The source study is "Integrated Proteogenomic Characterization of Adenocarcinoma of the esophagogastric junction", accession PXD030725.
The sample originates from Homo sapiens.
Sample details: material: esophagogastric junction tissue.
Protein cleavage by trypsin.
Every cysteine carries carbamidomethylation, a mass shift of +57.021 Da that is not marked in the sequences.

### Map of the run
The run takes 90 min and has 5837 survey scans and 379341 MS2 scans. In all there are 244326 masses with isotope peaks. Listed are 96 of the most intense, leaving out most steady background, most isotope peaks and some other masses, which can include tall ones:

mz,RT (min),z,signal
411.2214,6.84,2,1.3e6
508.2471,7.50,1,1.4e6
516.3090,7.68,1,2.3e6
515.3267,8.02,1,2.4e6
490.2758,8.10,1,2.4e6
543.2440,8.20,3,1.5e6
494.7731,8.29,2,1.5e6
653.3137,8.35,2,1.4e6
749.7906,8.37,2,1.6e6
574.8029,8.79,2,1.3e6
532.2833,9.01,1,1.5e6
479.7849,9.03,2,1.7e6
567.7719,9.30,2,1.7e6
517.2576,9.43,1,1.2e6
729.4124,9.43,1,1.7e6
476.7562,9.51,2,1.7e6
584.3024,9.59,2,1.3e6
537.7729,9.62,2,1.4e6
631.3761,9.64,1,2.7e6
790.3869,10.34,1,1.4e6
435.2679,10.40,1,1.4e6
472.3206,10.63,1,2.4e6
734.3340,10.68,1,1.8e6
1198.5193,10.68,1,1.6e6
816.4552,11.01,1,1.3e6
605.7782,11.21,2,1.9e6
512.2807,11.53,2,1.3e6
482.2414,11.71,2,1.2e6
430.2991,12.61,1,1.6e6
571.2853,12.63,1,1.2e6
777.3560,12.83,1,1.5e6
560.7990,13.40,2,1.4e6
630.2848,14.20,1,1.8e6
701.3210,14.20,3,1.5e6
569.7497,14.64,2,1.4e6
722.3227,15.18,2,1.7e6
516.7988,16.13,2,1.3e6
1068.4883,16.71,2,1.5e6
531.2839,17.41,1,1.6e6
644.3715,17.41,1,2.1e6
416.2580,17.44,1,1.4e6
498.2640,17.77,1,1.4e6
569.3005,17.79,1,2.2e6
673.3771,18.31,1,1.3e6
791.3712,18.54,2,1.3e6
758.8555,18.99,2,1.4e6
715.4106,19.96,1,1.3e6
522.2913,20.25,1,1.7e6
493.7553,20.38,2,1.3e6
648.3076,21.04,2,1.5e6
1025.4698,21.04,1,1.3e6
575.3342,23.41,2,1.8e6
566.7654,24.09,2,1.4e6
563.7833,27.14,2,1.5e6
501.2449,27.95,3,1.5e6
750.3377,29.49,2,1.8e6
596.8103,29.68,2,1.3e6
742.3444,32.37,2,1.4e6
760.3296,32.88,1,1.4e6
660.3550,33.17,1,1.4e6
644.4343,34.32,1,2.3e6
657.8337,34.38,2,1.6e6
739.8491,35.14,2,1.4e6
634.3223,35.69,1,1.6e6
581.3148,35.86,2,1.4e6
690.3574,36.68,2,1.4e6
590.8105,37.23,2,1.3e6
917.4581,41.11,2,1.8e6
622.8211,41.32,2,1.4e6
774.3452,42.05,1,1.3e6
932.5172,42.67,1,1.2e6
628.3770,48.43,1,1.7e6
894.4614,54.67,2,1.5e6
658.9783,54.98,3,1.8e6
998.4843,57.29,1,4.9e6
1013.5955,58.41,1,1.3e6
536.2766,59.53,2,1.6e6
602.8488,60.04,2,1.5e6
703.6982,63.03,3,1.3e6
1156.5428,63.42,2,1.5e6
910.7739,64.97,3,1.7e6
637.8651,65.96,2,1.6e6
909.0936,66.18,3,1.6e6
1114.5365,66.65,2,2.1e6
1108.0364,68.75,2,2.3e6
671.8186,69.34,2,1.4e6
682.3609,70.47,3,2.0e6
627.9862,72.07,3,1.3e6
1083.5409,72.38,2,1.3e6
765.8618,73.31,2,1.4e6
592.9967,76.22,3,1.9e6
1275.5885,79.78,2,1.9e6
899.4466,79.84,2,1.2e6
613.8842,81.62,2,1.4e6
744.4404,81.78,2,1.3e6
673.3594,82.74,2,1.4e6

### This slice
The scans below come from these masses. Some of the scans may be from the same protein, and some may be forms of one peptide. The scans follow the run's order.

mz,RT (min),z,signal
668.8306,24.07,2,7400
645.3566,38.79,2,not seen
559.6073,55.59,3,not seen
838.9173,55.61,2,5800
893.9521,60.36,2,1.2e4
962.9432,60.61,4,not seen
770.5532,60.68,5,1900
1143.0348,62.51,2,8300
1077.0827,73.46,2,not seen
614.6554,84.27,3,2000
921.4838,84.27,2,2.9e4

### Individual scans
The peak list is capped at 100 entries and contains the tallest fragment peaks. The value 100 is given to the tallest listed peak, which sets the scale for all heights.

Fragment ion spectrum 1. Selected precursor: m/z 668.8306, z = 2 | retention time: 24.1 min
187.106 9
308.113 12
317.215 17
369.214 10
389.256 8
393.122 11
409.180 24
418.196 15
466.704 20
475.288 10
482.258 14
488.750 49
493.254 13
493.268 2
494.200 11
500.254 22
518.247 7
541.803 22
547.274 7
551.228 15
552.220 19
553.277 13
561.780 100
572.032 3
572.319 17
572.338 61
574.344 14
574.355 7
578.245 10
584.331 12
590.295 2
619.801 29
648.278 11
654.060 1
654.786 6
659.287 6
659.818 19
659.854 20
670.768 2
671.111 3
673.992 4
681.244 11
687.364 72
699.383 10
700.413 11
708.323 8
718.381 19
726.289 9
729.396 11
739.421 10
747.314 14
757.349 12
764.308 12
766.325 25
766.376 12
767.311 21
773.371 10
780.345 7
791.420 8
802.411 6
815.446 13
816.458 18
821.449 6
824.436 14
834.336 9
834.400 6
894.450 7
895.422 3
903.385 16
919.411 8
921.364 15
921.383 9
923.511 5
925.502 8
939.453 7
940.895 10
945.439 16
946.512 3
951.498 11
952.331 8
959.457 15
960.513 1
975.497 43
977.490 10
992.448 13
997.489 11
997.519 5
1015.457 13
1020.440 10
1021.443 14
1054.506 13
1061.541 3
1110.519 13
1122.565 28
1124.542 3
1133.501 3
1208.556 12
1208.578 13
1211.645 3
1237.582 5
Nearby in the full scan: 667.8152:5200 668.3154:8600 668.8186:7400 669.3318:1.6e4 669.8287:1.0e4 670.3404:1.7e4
Ions assigned:
y3+: 317.215
y5+: 475.288
y6+: 572.338
y7+: 687.364
y8+: 815.446
y9+: 975.497
y10+: 1122.565
y10++: 561.780
y11+: 1237.582
b9+: 1020.440
y10-NH3++: 553.277
b6-H2O+: 747.314
a2+: 187.106
a9+: 992.448
parent-H2O++: 659.818
int(PSAI): 369.214
int(DFCK): 551.228
Putative IDs:
  VDFCKDPSAIGK, 0.99
Source protein: Caspase-6 (CASP6, P55212)

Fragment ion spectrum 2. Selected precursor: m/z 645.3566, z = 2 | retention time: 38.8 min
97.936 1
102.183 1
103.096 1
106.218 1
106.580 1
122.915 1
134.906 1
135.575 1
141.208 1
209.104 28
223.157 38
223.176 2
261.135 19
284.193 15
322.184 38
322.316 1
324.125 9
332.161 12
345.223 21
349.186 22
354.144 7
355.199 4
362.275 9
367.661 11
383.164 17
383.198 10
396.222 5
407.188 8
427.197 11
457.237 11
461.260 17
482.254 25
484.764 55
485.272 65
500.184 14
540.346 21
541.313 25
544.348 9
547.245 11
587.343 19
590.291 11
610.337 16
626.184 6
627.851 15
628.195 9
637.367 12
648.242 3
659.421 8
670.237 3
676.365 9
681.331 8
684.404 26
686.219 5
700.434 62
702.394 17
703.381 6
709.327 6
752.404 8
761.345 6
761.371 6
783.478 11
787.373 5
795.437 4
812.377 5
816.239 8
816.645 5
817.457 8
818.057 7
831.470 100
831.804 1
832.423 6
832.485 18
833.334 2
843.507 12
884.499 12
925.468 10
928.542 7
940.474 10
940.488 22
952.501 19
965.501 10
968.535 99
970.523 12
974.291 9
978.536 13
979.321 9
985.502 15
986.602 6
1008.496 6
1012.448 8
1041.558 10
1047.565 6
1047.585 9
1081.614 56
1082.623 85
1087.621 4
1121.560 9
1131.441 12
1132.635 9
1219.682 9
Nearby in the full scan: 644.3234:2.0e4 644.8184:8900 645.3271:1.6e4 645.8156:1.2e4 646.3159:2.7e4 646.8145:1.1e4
Ions assigned:
y3+: 345.223
y5+: 587.343
y6+: 700.434
y7+: 831.470
y8+: 968.535
y8++: 484.764
y9+: 1081.614
y9++: 541.313
b2+: 209.104
b3+: 322.184
b5+: 590.291
b6+: 703.381
y4-NH3+: 457.237
Putative IDs:
  AHIHMLLEGLR, 0.99
Source protein: Protein UXT (UXT, Q9UBK9)

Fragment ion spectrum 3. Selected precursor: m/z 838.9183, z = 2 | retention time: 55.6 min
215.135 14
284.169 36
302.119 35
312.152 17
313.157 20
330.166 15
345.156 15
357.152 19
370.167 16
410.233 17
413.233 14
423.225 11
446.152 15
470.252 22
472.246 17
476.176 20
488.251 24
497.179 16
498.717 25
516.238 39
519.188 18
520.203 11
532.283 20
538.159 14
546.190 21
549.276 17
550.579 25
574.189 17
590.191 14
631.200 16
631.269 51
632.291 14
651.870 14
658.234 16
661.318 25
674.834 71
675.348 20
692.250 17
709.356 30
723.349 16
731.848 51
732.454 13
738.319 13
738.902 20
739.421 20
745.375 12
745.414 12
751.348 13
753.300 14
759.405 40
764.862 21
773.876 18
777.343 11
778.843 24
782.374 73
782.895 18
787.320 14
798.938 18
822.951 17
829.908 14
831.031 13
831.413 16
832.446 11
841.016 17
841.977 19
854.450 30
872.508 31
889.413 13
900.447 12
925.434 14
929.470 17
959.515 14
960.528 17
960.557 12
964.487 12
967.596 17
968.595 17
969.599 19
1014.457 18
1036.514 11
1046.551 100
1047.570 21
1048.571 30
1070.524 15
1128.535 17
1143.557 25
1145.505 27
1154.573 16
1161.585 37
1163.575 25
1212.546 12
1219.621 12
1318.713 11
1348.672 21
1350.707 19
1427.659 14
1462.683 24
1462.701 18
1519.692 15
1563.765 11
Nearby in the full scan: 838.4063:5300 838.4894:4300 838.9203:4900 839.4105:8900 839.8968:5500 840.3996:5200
Ions assigned:
y2+: 284.169
y4+: 532.283
y6+: 759.405
y7+: 872.508
y8+: 959.515
y9+: 1046.551
y10+: 1161.585
y12+: 1462.701
y12++: 731.848
y13+: 1563.765
y13++: 782.374
b2+: 215.135
b3+: 330.166
b4+: 516.238
b5+: 631.269
y10-H2O+: 1143.557
y12-NH3++: 723.349
y13-NH3++: 773.876
b3-H2O+: 312.152
b7-H2O+: 787.320
b9-H2O+: 1014.457
b10-NH3+: 1128.535
a4+: 488.251
parent-H2O++: 829.908
int(WDSS): 476.176
Putative IDs:
  ITDWDSSINLTFHK, 0.99
Source protein: Sec1 family domain-containing protein 2 (SCFD2, Q8WU76)

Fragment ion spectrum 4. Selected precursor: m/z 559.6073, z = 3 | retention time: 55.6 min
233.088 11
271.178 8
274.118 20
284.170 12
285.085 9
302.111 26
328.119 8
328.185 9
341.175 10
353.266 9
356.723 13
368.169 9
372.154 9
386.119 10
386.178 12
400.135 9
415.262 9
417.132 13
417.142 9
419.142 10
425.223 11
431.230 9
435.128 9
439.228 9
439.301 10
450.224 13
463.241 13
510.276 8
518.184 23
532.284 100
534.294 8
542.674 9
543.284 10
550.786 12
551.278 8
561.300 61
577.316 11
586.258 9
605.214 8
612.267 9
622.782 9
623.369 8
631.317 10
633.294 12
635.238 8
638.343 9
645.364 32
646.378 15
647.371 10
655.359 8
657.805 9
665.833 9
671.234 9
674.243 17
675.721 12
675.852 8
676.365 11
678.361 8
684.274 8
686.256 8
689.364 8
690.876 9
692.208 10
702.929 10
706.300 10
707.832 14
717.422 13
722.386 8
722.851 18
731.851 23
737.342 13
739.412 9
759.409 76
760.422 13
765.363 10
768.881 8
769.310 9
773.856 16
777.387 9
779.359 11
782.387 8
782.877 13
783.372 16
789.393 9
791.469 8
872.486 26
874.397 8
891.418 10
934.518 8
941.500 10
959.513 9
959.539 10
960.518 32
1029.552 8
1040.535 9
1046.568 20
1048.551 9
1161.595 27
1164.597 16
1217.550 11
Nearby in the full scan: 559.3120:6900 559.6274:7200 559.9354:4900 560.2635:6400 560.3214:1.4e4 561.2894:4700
Same neutral mass as scan 3, in a different charge state and at about the same time. Shared peaks include that scan's y2+, y4+, y6+, y9+, y10+, y12++ and y13++.
Ions assigned:
y2+: 284.170
y4+: 532.284
y5+: 645.364
y6+: 759.409
y7+: 872.486
y8+: 959.539
y9+: 1046.568
y10+: 1161.595
y12++: 731.851
y13++: 782.387
y9-NH3+: 1029.552
y11-NH3++: 665.833
y12-H2O++: 722.851
y13-NH3++: 773.856
int(TFH-H2O): 368.169
int(TFH): 386.178
int(DWD): 417.142
int(TDWD): 518.184
Putative IDs:
  ITDWDSSINLTFHK, 0.99
Source protein: Sec1 family domain-containing protein 2 (SCFD2, Q8WU76)

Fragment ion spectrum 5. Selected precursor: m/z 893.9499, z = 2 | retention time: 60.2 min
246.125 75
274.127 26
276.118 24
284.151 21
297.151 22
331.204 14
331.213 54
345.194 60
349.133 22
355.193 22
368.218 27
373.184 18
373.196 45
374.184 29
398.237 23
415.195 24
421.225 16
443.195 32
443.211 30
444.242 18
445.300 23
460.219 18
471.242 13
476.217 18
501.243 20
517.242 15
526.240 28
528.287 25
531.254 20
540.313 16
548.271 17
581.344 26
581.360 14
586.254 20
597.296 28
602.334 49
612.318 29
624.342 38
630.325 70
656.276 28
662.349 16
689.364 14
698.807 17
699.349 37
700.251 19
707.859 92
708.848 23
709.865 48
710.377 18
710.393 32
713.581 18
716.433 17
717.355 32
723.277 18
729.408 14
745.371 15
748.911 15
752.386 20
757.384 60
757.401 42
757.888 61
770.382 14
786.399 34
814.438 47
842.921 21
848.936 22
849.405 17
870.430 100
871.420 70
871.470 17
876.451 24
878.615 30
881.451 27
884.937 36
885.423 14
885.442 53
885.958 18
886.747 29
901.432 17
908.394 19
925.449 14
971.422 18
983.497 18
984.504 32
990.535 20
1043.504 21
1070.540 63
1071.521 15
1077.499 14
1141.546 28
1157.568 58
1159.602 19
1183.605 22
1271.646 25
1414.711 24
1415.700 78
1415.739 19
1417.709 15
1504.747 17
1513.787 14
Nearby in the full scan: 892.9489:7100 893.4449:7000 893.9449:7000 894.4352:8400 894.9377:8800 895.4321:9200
Ions assigned:
y3+: 331.213
y5+: 581.344
y6+: 710.393
y7+: 870.430
y8+: 983.497
y9+: 1070.540
y10+: 1157.568
y13+: 1414.711
y13++: 707.859
y14+: 1513.787
y14++: 757.401
b2+: 274.127
b3+: 373.196
b4+: 460.219
b5+: 517.242
b6+: 630.325
b7+: 717.355
b10+: 1077.499
b6-H2O+: 612.318
b7-H2O+: 699.349
a2+: 246.125
a3+: 345.194
a6+: 602.334
a7+: 689.364
parent-H2O++: 884.937
parent-NH3++: 885.442
Putative IDs:
  CLVSGLSSLCEHLGVR, 0.99
Source protein: Sec1 family domain-containing protein 2 (SCFD2, Q8WU76)

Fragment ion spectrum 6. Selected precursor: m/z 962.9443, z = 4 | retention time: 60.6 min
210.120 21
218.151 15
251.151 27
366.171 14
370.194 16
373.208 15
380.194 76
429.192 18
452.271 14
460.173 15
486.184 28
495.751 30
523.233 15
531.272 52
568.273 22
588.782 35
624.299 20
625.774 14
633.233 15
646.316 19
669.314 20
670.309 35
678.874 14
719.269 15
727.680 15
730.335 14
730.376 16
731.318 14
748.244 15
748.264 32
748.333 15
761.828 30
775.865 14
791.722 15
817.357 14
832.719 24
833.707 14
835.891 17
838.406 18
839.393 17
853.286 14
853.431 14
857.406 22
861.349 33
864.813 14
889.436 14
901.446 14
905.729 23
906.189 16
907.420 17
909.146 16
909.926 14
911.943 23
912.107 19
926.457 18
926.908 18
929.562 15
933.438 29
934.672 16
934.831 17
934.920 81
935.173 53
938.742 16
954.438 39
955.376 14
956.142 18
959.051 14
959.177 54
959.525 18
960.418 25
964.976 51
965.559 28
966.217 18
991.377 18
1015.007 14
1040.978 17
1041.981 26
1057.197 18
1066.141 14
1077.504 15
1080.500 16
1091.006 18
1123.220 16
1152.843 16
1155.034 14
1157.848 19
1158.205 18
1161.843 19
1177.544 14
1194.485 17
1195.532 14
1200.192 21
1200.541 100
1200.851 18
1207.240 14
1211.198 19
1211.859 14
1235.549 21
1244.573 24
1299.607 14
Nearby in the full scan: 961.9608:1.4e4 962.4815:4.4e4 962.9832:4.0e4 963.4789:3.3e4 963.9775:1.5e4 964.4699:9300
Ions assigned:
y2+: 218.151
y6+: 730.335
y12++: 669.314
y18++: 1040.978
y32+++: 1200.192
b2+: 251.151
b3+: 380.194
b8+: 853.431
b9++: 495.751
b10++: 531.272
b11++: 588.782
b12++: 624.299
b14++: 761.828
b32+++: 1211.198
y9-NH3+: 1077.504
y20-H2O++: 1155.034
y21-NH3++: 1235.549
Putative IDs:
  IHEVSTVSHADADCFVCVFLSHGEGNHIYAYDAK, 0.90
Source protein: Caspase-6 (CASP6, P55212)

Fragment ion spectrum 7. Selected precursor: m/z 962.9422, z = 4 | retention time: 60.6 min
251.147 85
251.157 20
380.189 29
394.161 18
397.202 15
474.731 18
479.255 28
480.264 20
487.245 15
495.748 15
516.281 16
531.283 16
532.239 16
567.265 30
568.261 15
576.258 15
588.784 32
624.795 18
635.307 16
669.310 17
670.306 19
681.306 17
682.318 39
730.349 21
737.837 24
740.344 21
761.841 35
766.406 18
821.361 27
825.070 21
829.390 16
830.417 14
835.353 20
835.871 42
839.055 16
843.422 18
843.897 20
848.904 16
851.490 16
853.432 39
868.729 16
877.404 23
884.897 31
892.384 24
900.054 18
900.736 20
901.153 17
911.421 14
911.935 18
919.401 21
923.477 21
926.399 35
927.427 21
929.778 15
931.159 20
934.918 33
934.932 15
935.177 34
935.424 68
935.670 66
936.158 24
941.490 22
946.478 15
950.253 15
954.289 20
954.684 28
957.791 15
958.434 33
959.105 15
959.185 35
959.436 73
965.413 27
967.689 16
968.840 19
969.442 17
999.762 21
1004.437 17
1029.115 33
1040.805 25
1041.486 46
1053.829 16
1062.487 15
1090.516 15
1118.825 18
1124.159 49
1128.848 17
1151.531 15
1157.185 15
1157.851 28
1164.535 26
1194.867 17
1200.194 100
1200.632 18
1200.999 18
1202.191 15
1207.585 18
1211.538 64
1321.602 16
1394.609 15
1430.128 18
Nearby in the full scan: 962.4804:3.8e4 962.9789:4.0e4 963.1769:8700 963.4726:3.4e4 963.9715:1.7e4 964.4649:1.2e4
The same precursor as scan 6 and at about the same time. Shared peaks include that scan's b8+, b9++, b10++, b11++, b14++, y6+, y12++ and y32+++.
Ions assigned:
y6+: 730.349
y7+: 843.422
y10+: 1151.531
y12++: 669.310
y13++: 737.837
y16++: 911.421
y19++: 1090.516
y24++: 1394.609
y25++: 1430.128
y30+++: 1124.159
y31+++: 1157.185
y32+++: 1200.194
b2+: 251.147
b3+: 380.189
b4+: 479.255
b7+: 766.406
b8+: 853.432
b9++: 495.748
b10++: 531.283
b11++: 588.784
b14++: 761.841
b15++: 835.353
b16++: 884.897
y10-H2O++: 567.265
y15-NH3++: 829.390
parent-H2O++++: 958.434
Putative IDs:
  IHEVSTVSHADADCFVCVFLSHGEGNHIYAYDAK, 0.99
Source protein: Caspase-6 (CASP6, P55212)

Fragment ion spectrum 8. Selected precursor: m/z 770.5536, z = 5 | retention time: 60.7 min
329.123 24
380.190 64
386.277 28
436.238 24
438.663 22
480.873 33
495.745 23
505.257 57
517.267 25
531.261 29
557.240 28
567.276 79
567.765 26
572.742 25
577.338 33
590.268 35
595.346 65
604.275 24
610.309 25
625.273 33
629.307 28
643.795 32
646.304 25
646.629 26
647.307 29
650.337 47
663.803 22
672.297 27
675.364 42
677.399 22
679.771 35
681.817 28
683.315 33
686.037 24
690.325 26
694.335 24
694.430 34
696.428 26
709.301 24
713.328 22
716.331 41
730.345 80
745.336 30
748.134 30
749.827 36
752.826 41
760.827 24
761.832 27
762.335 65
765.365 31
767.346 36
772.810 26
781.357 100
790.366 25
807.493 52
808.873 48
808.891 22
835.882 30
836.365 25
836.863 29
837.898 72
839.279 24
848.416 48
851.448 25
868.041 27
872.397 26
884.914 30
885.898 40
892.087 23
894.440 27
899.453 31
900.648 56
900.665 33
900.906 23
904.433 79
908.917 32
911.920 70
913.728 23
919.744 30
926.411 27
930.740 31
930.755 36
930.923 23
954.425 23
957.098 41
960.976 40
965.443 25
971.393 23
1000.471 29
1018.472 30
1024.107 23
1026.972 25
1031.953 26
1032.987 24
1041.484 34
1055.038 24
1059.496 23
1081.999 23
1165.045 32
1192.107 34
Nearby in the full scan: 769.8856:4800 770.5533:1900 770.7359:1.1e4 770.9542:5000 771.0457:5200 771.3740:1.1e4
Same neutral mass as scan 7, at another charge and at about the same time. Recurring here: scan 7's b3+, b9++, b14++, b16++ and y6+.
Ions assigned:
y5+: 567.276
y6+: 730.345
y14++: 781.357
y15++: 837.898
y17++: 960.976
y18+++: 694.335
y22+++: 868.041
b3+: 380.190
b9++: 495.745
b13++: 681.817
b14++: 761.832
b15+++: 557.240
b16++: 884.914
b16+++: 590.268
b26+++: 957.098
y6-NH3+: 713.328
y10-NH3++: 567.765
y19-NH3++: 1081.999
b14-H2O++: 752.826
Putative IDs:
  IHEVSTVSHADADCFVCVFLSHGEGNHIYAYDAK, 0.90
Source protein: Caspase-6 (CASP6, P55212)
Looks chimeric with: SPPTVLVICGPGNNGGDGLVCAR, charge 3, m/z 770.71; its peaks: y4+ 505.257, b6+ 595.346, y6+ 675.364, b8+ 807.493, y9+ 904.433, y10+ 1018.472

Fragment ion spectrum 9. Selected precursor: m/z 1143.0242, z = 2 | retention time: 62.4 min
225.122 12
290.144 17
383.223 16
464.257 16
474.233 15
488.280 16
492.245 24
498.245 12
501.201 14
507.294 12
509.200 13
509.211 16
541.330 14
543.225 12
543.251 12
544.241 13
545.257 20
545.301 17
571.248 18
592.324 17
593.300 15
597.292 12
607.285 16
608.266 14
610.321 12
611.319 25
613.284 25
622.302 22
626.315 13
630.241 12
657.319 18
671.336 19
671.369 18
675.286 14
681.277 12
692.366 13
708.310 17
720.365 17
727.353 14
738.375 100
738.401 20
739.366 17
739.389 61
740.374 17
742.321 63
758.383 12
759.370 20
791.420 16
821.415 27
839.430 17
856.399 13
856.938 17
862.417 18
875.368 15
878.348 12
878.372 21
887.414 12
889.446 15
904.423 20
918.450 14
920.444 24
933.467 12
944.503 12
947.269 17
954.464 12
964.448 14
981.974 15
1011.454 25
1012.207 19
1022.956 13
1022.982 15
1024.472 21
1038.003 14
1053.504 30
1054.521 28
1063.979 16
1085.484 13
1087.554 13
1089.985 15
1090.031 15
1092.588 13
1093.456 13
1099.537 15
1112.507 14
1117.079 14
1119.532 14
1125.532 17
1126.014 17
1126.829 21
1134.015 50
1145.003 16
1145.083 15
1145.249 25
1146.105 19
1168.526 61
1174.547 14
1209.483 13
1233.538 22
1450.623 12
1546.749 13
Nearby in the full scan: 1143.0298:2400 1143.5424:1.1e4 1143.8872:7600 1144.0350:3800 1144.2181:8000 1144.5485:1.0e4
Ions assigned:
y5+: 613.284
y6+: 742.321
y9+: 1053.504
y10+: 1168.526
b4+: 492.245
b6+: 738.375
b7+: 839.430
b8+: 954.464
b2-NH3+: 225.122
b4-H2O+: 474.233
b6-H2O+: 720.365
b7-H2O+: 821.415
parent-H2O++: 1134.015
Putative IDs:
  IQSYFVTDYDPTIEDSYTK, 0.45
  LQSYFVTDYDPTIEDSYTK, 0.45
Source protein: Ras-related protein R-Ras2 (RRAS2, P62070)

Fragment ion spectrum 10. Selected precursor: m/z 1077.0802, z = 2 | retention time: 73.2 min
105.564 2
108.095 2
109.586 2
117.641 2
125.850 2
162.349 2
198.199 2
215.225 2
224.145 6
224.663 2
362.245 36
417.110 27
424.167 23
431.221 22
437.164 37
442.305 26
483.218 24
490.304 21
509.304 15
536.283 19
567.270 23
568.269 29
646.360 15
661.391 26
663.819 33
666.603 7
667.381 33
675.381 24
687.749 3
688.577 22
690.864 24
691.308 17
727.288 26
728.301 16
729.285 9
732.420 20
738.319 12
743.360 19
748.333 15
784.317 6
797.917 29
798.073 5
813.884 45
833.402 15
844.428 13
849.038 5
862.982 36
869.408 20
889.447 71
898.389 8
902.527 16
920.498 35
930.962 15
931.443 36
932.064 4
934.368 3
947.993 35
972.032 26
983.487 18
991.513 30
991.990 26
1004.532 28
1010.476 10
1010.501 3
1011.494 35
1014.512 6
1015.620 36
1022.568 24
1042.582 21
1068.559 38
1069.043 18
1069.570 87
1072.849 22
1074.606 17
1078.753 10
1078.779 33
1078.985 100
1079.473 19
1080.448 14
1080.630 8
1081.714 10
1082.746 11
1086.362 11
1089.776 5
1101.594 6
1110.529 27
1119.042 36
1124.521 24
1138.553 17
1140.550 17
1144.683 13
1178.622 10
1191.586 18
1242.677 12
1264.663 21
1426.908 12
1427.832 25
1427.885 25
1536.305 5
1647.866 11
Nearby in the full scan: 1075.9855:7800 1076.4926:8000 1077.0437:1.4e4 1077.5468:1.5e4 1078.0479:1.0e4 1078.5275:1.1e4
Ions assigned:
y6+: 661.391
y7+: 732.420
y9+: 902.527
y10+: 1015.620
b5+: 567.270
b6+: 727.288
b7+: 784.317
b9+: 1010.501
b10+: 1138.553
b16-NH3+: 1647.866
parent-NH3++: 1068.559
Putative IDs:
  ALMNHCGLLQLGLATAQTLK, 0.90
Source protein: Sec1 family domain-containing protein 2 (SCFD2, Q8WU76)

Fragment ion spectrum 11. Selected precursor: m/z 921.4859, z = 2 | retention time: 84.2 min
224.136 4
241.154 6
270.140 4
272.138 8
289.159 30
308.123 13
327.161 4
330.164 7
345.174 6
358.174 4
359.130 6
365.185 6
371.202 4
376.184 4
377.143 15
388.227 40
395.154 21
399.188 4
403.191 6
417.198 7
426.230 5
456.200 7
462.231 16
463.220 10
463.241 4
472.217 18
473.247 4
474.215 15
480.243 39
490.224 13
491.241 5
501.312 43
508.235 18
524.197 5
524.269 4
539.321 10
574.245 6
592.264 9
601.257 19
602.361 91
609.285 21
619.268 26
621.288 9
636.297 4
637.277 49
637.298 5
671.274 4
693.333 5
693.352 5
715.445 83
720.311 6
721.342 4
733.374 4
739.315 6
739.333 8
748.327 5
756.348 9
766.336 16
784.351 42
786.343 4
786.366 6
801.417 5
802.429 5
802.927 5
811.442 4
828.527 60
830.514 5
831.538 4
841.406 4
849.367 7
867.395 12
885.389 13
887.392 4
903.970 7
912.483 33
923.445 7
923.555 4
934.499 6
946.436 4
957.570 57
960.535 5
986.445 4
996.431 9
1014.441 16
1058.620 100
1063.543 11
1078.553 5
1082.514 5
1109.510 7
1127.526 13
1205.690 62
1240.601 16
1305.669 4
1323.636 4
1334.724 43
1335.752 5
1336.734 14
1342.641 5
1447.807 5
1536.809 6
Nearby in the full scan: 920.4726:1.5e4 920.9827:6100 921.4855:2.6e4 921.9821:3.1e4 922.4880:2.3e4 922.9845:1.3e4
Ions assigned:
y2+: 289.159
y3+: 388.227
y4+: 501.312
y5+: 602.361
y6+: 715.445
y7+: 828.527
y8+: 957.570
y9+: 1058.620
y10+: 1205.690
y11+: 1334.724
y12+: 1447.807
y14++: 811.442
b3+: 308.123
b4+: 395.154
b5+: 508.235
b6+: 637.277
b7+: 784.351
b8+: 885.389
b9+: 1014.441
b10+: 1127.526
b11+: 1240.601
y2-NH3+: 272.138
y3-NH3+: 371.202
y14-H2O++: 802.429
y14-NH3++: 802.927
b4-H2O+: 377.143
b5-H2O+: 490.224
b6-H2O+: 619.268
b7-H2O+: 766.336
b8-H2O+: 867.395
b9-H2O+: 996.431
b10-H2O+: 1109.510
b12-H2O+: 1323.636
a5+: 480.243
a6+: 609.285
a9+: 986.445
parent-H2O++: 912.483
int(SLE): 330.164
int(GSSL): 345.174
int(SSLE): 417.198
Putative IDs:
  YGSSLEFTELLTLVNR, 0.98
Source protein: Caspase-6 (CASP6, P55212)

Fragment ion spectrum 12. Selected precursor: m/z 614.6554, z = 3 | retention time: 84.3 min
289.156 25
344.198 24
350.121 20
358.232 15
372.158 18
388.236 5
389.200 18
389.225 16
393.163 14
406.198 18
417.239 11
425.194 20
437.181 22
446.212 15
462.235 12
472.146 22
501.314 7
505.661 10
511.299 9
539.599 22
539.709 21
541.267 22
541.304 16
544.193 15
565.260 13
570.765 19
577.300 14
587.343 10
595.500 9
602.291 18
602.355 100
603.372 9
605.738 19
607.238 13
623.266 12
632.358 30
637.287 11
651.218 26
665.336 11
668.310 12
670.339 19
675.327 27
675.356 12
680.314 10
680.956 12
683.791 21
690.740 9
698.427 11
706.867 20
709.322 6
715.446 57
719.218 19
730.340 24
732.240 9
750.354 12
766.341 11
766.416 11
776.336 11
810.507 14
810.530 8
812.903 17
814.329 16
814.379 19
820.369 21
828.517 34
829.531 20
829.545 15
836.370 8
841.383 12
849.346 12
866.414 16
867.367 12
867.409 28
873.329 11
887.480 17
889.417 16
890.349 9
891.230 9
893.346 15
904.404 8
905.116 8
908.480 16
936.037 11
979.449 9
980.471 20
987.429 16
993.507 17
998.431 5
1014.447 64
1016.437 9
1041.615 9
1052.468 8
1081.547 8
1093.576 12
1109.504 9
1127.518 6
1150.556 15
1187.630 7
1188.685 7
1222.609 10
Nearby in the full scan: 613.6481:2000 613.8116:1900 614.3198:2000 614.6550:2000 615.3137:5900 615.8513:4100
Same neutral mass as scan 11, at another charge and at about the same time. Shared peaks include scan 11's b9+, b10+, y2+, y3+, y4+, y5+, y6+ and y7+.
Ions assigned:
y2+: 289.156
y3+: 388.236
y4+: 501.314
y5+: 602.355
y6+: 715.446
y6++: 358.232
y7+: 828.517
b6+: 637.287
b9+: 1014.447
b10+: 1127.518
y6-NH3+: 698.427
y7-H2O+: 810.530
y9-NH3+: 1041.615
y10-NH3+: 1188.685
b7-H2O+: 766.341
b10-H2O+: 1109.504
b11-H2O+: 1222.609
Putative IDs:
  YGSSLEFTELLTLVNR, 0.90
Source protein: Caspase-6 (CASP6, P55212)

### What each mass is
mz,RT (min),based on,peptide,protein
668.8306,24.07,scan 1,VDFCKDPSAIGK,CASP6
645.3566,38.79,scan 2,AHIHMLLEGLR,UXT
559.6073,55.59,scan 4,ITDWDSSINLTFHK,SCFD2
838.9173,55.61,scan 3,ITDWDSSINLTFHK,SCFD2
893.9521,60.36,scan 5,CLVSGLSSLCEHLGVR,SCFD2
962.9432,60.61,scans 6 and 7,IHEVSTVSHADADCFVCVFLSHGEGNHIYAYDAK,CASP6
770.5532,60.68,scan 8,IHEVSTVSHADADCFVCVFLSHGEGNHIYAYDAK,CASP6
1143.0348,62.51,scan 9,IQSYFVTDYDPTIEDSYTK (I or L uncertain),RRAS2
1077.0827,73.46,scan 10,ALMNHCGLLQLGLATAQTLK,SCFD2
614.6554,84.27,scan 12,YGSSLEFTELLTLVNR,CASP6
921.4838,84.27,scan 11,YGSSLEFTELLTLVNR,CASP6

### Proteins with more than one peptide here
- Scans 1, 6, 7, 8, 11 and 12: 3 peptides of Caspase-6 (CASP6, P55212). These scans cover residues 100-133, 239-254 and 261-272 of its 293 residues.
- Scans 3, 4, 5 and 10: 3 peptides of Sec1 family domain-containing protein 2 (SCFD2, Q8WU76). These scans cover residues 218-233, 399-418 and 519-532 of its 684 residues.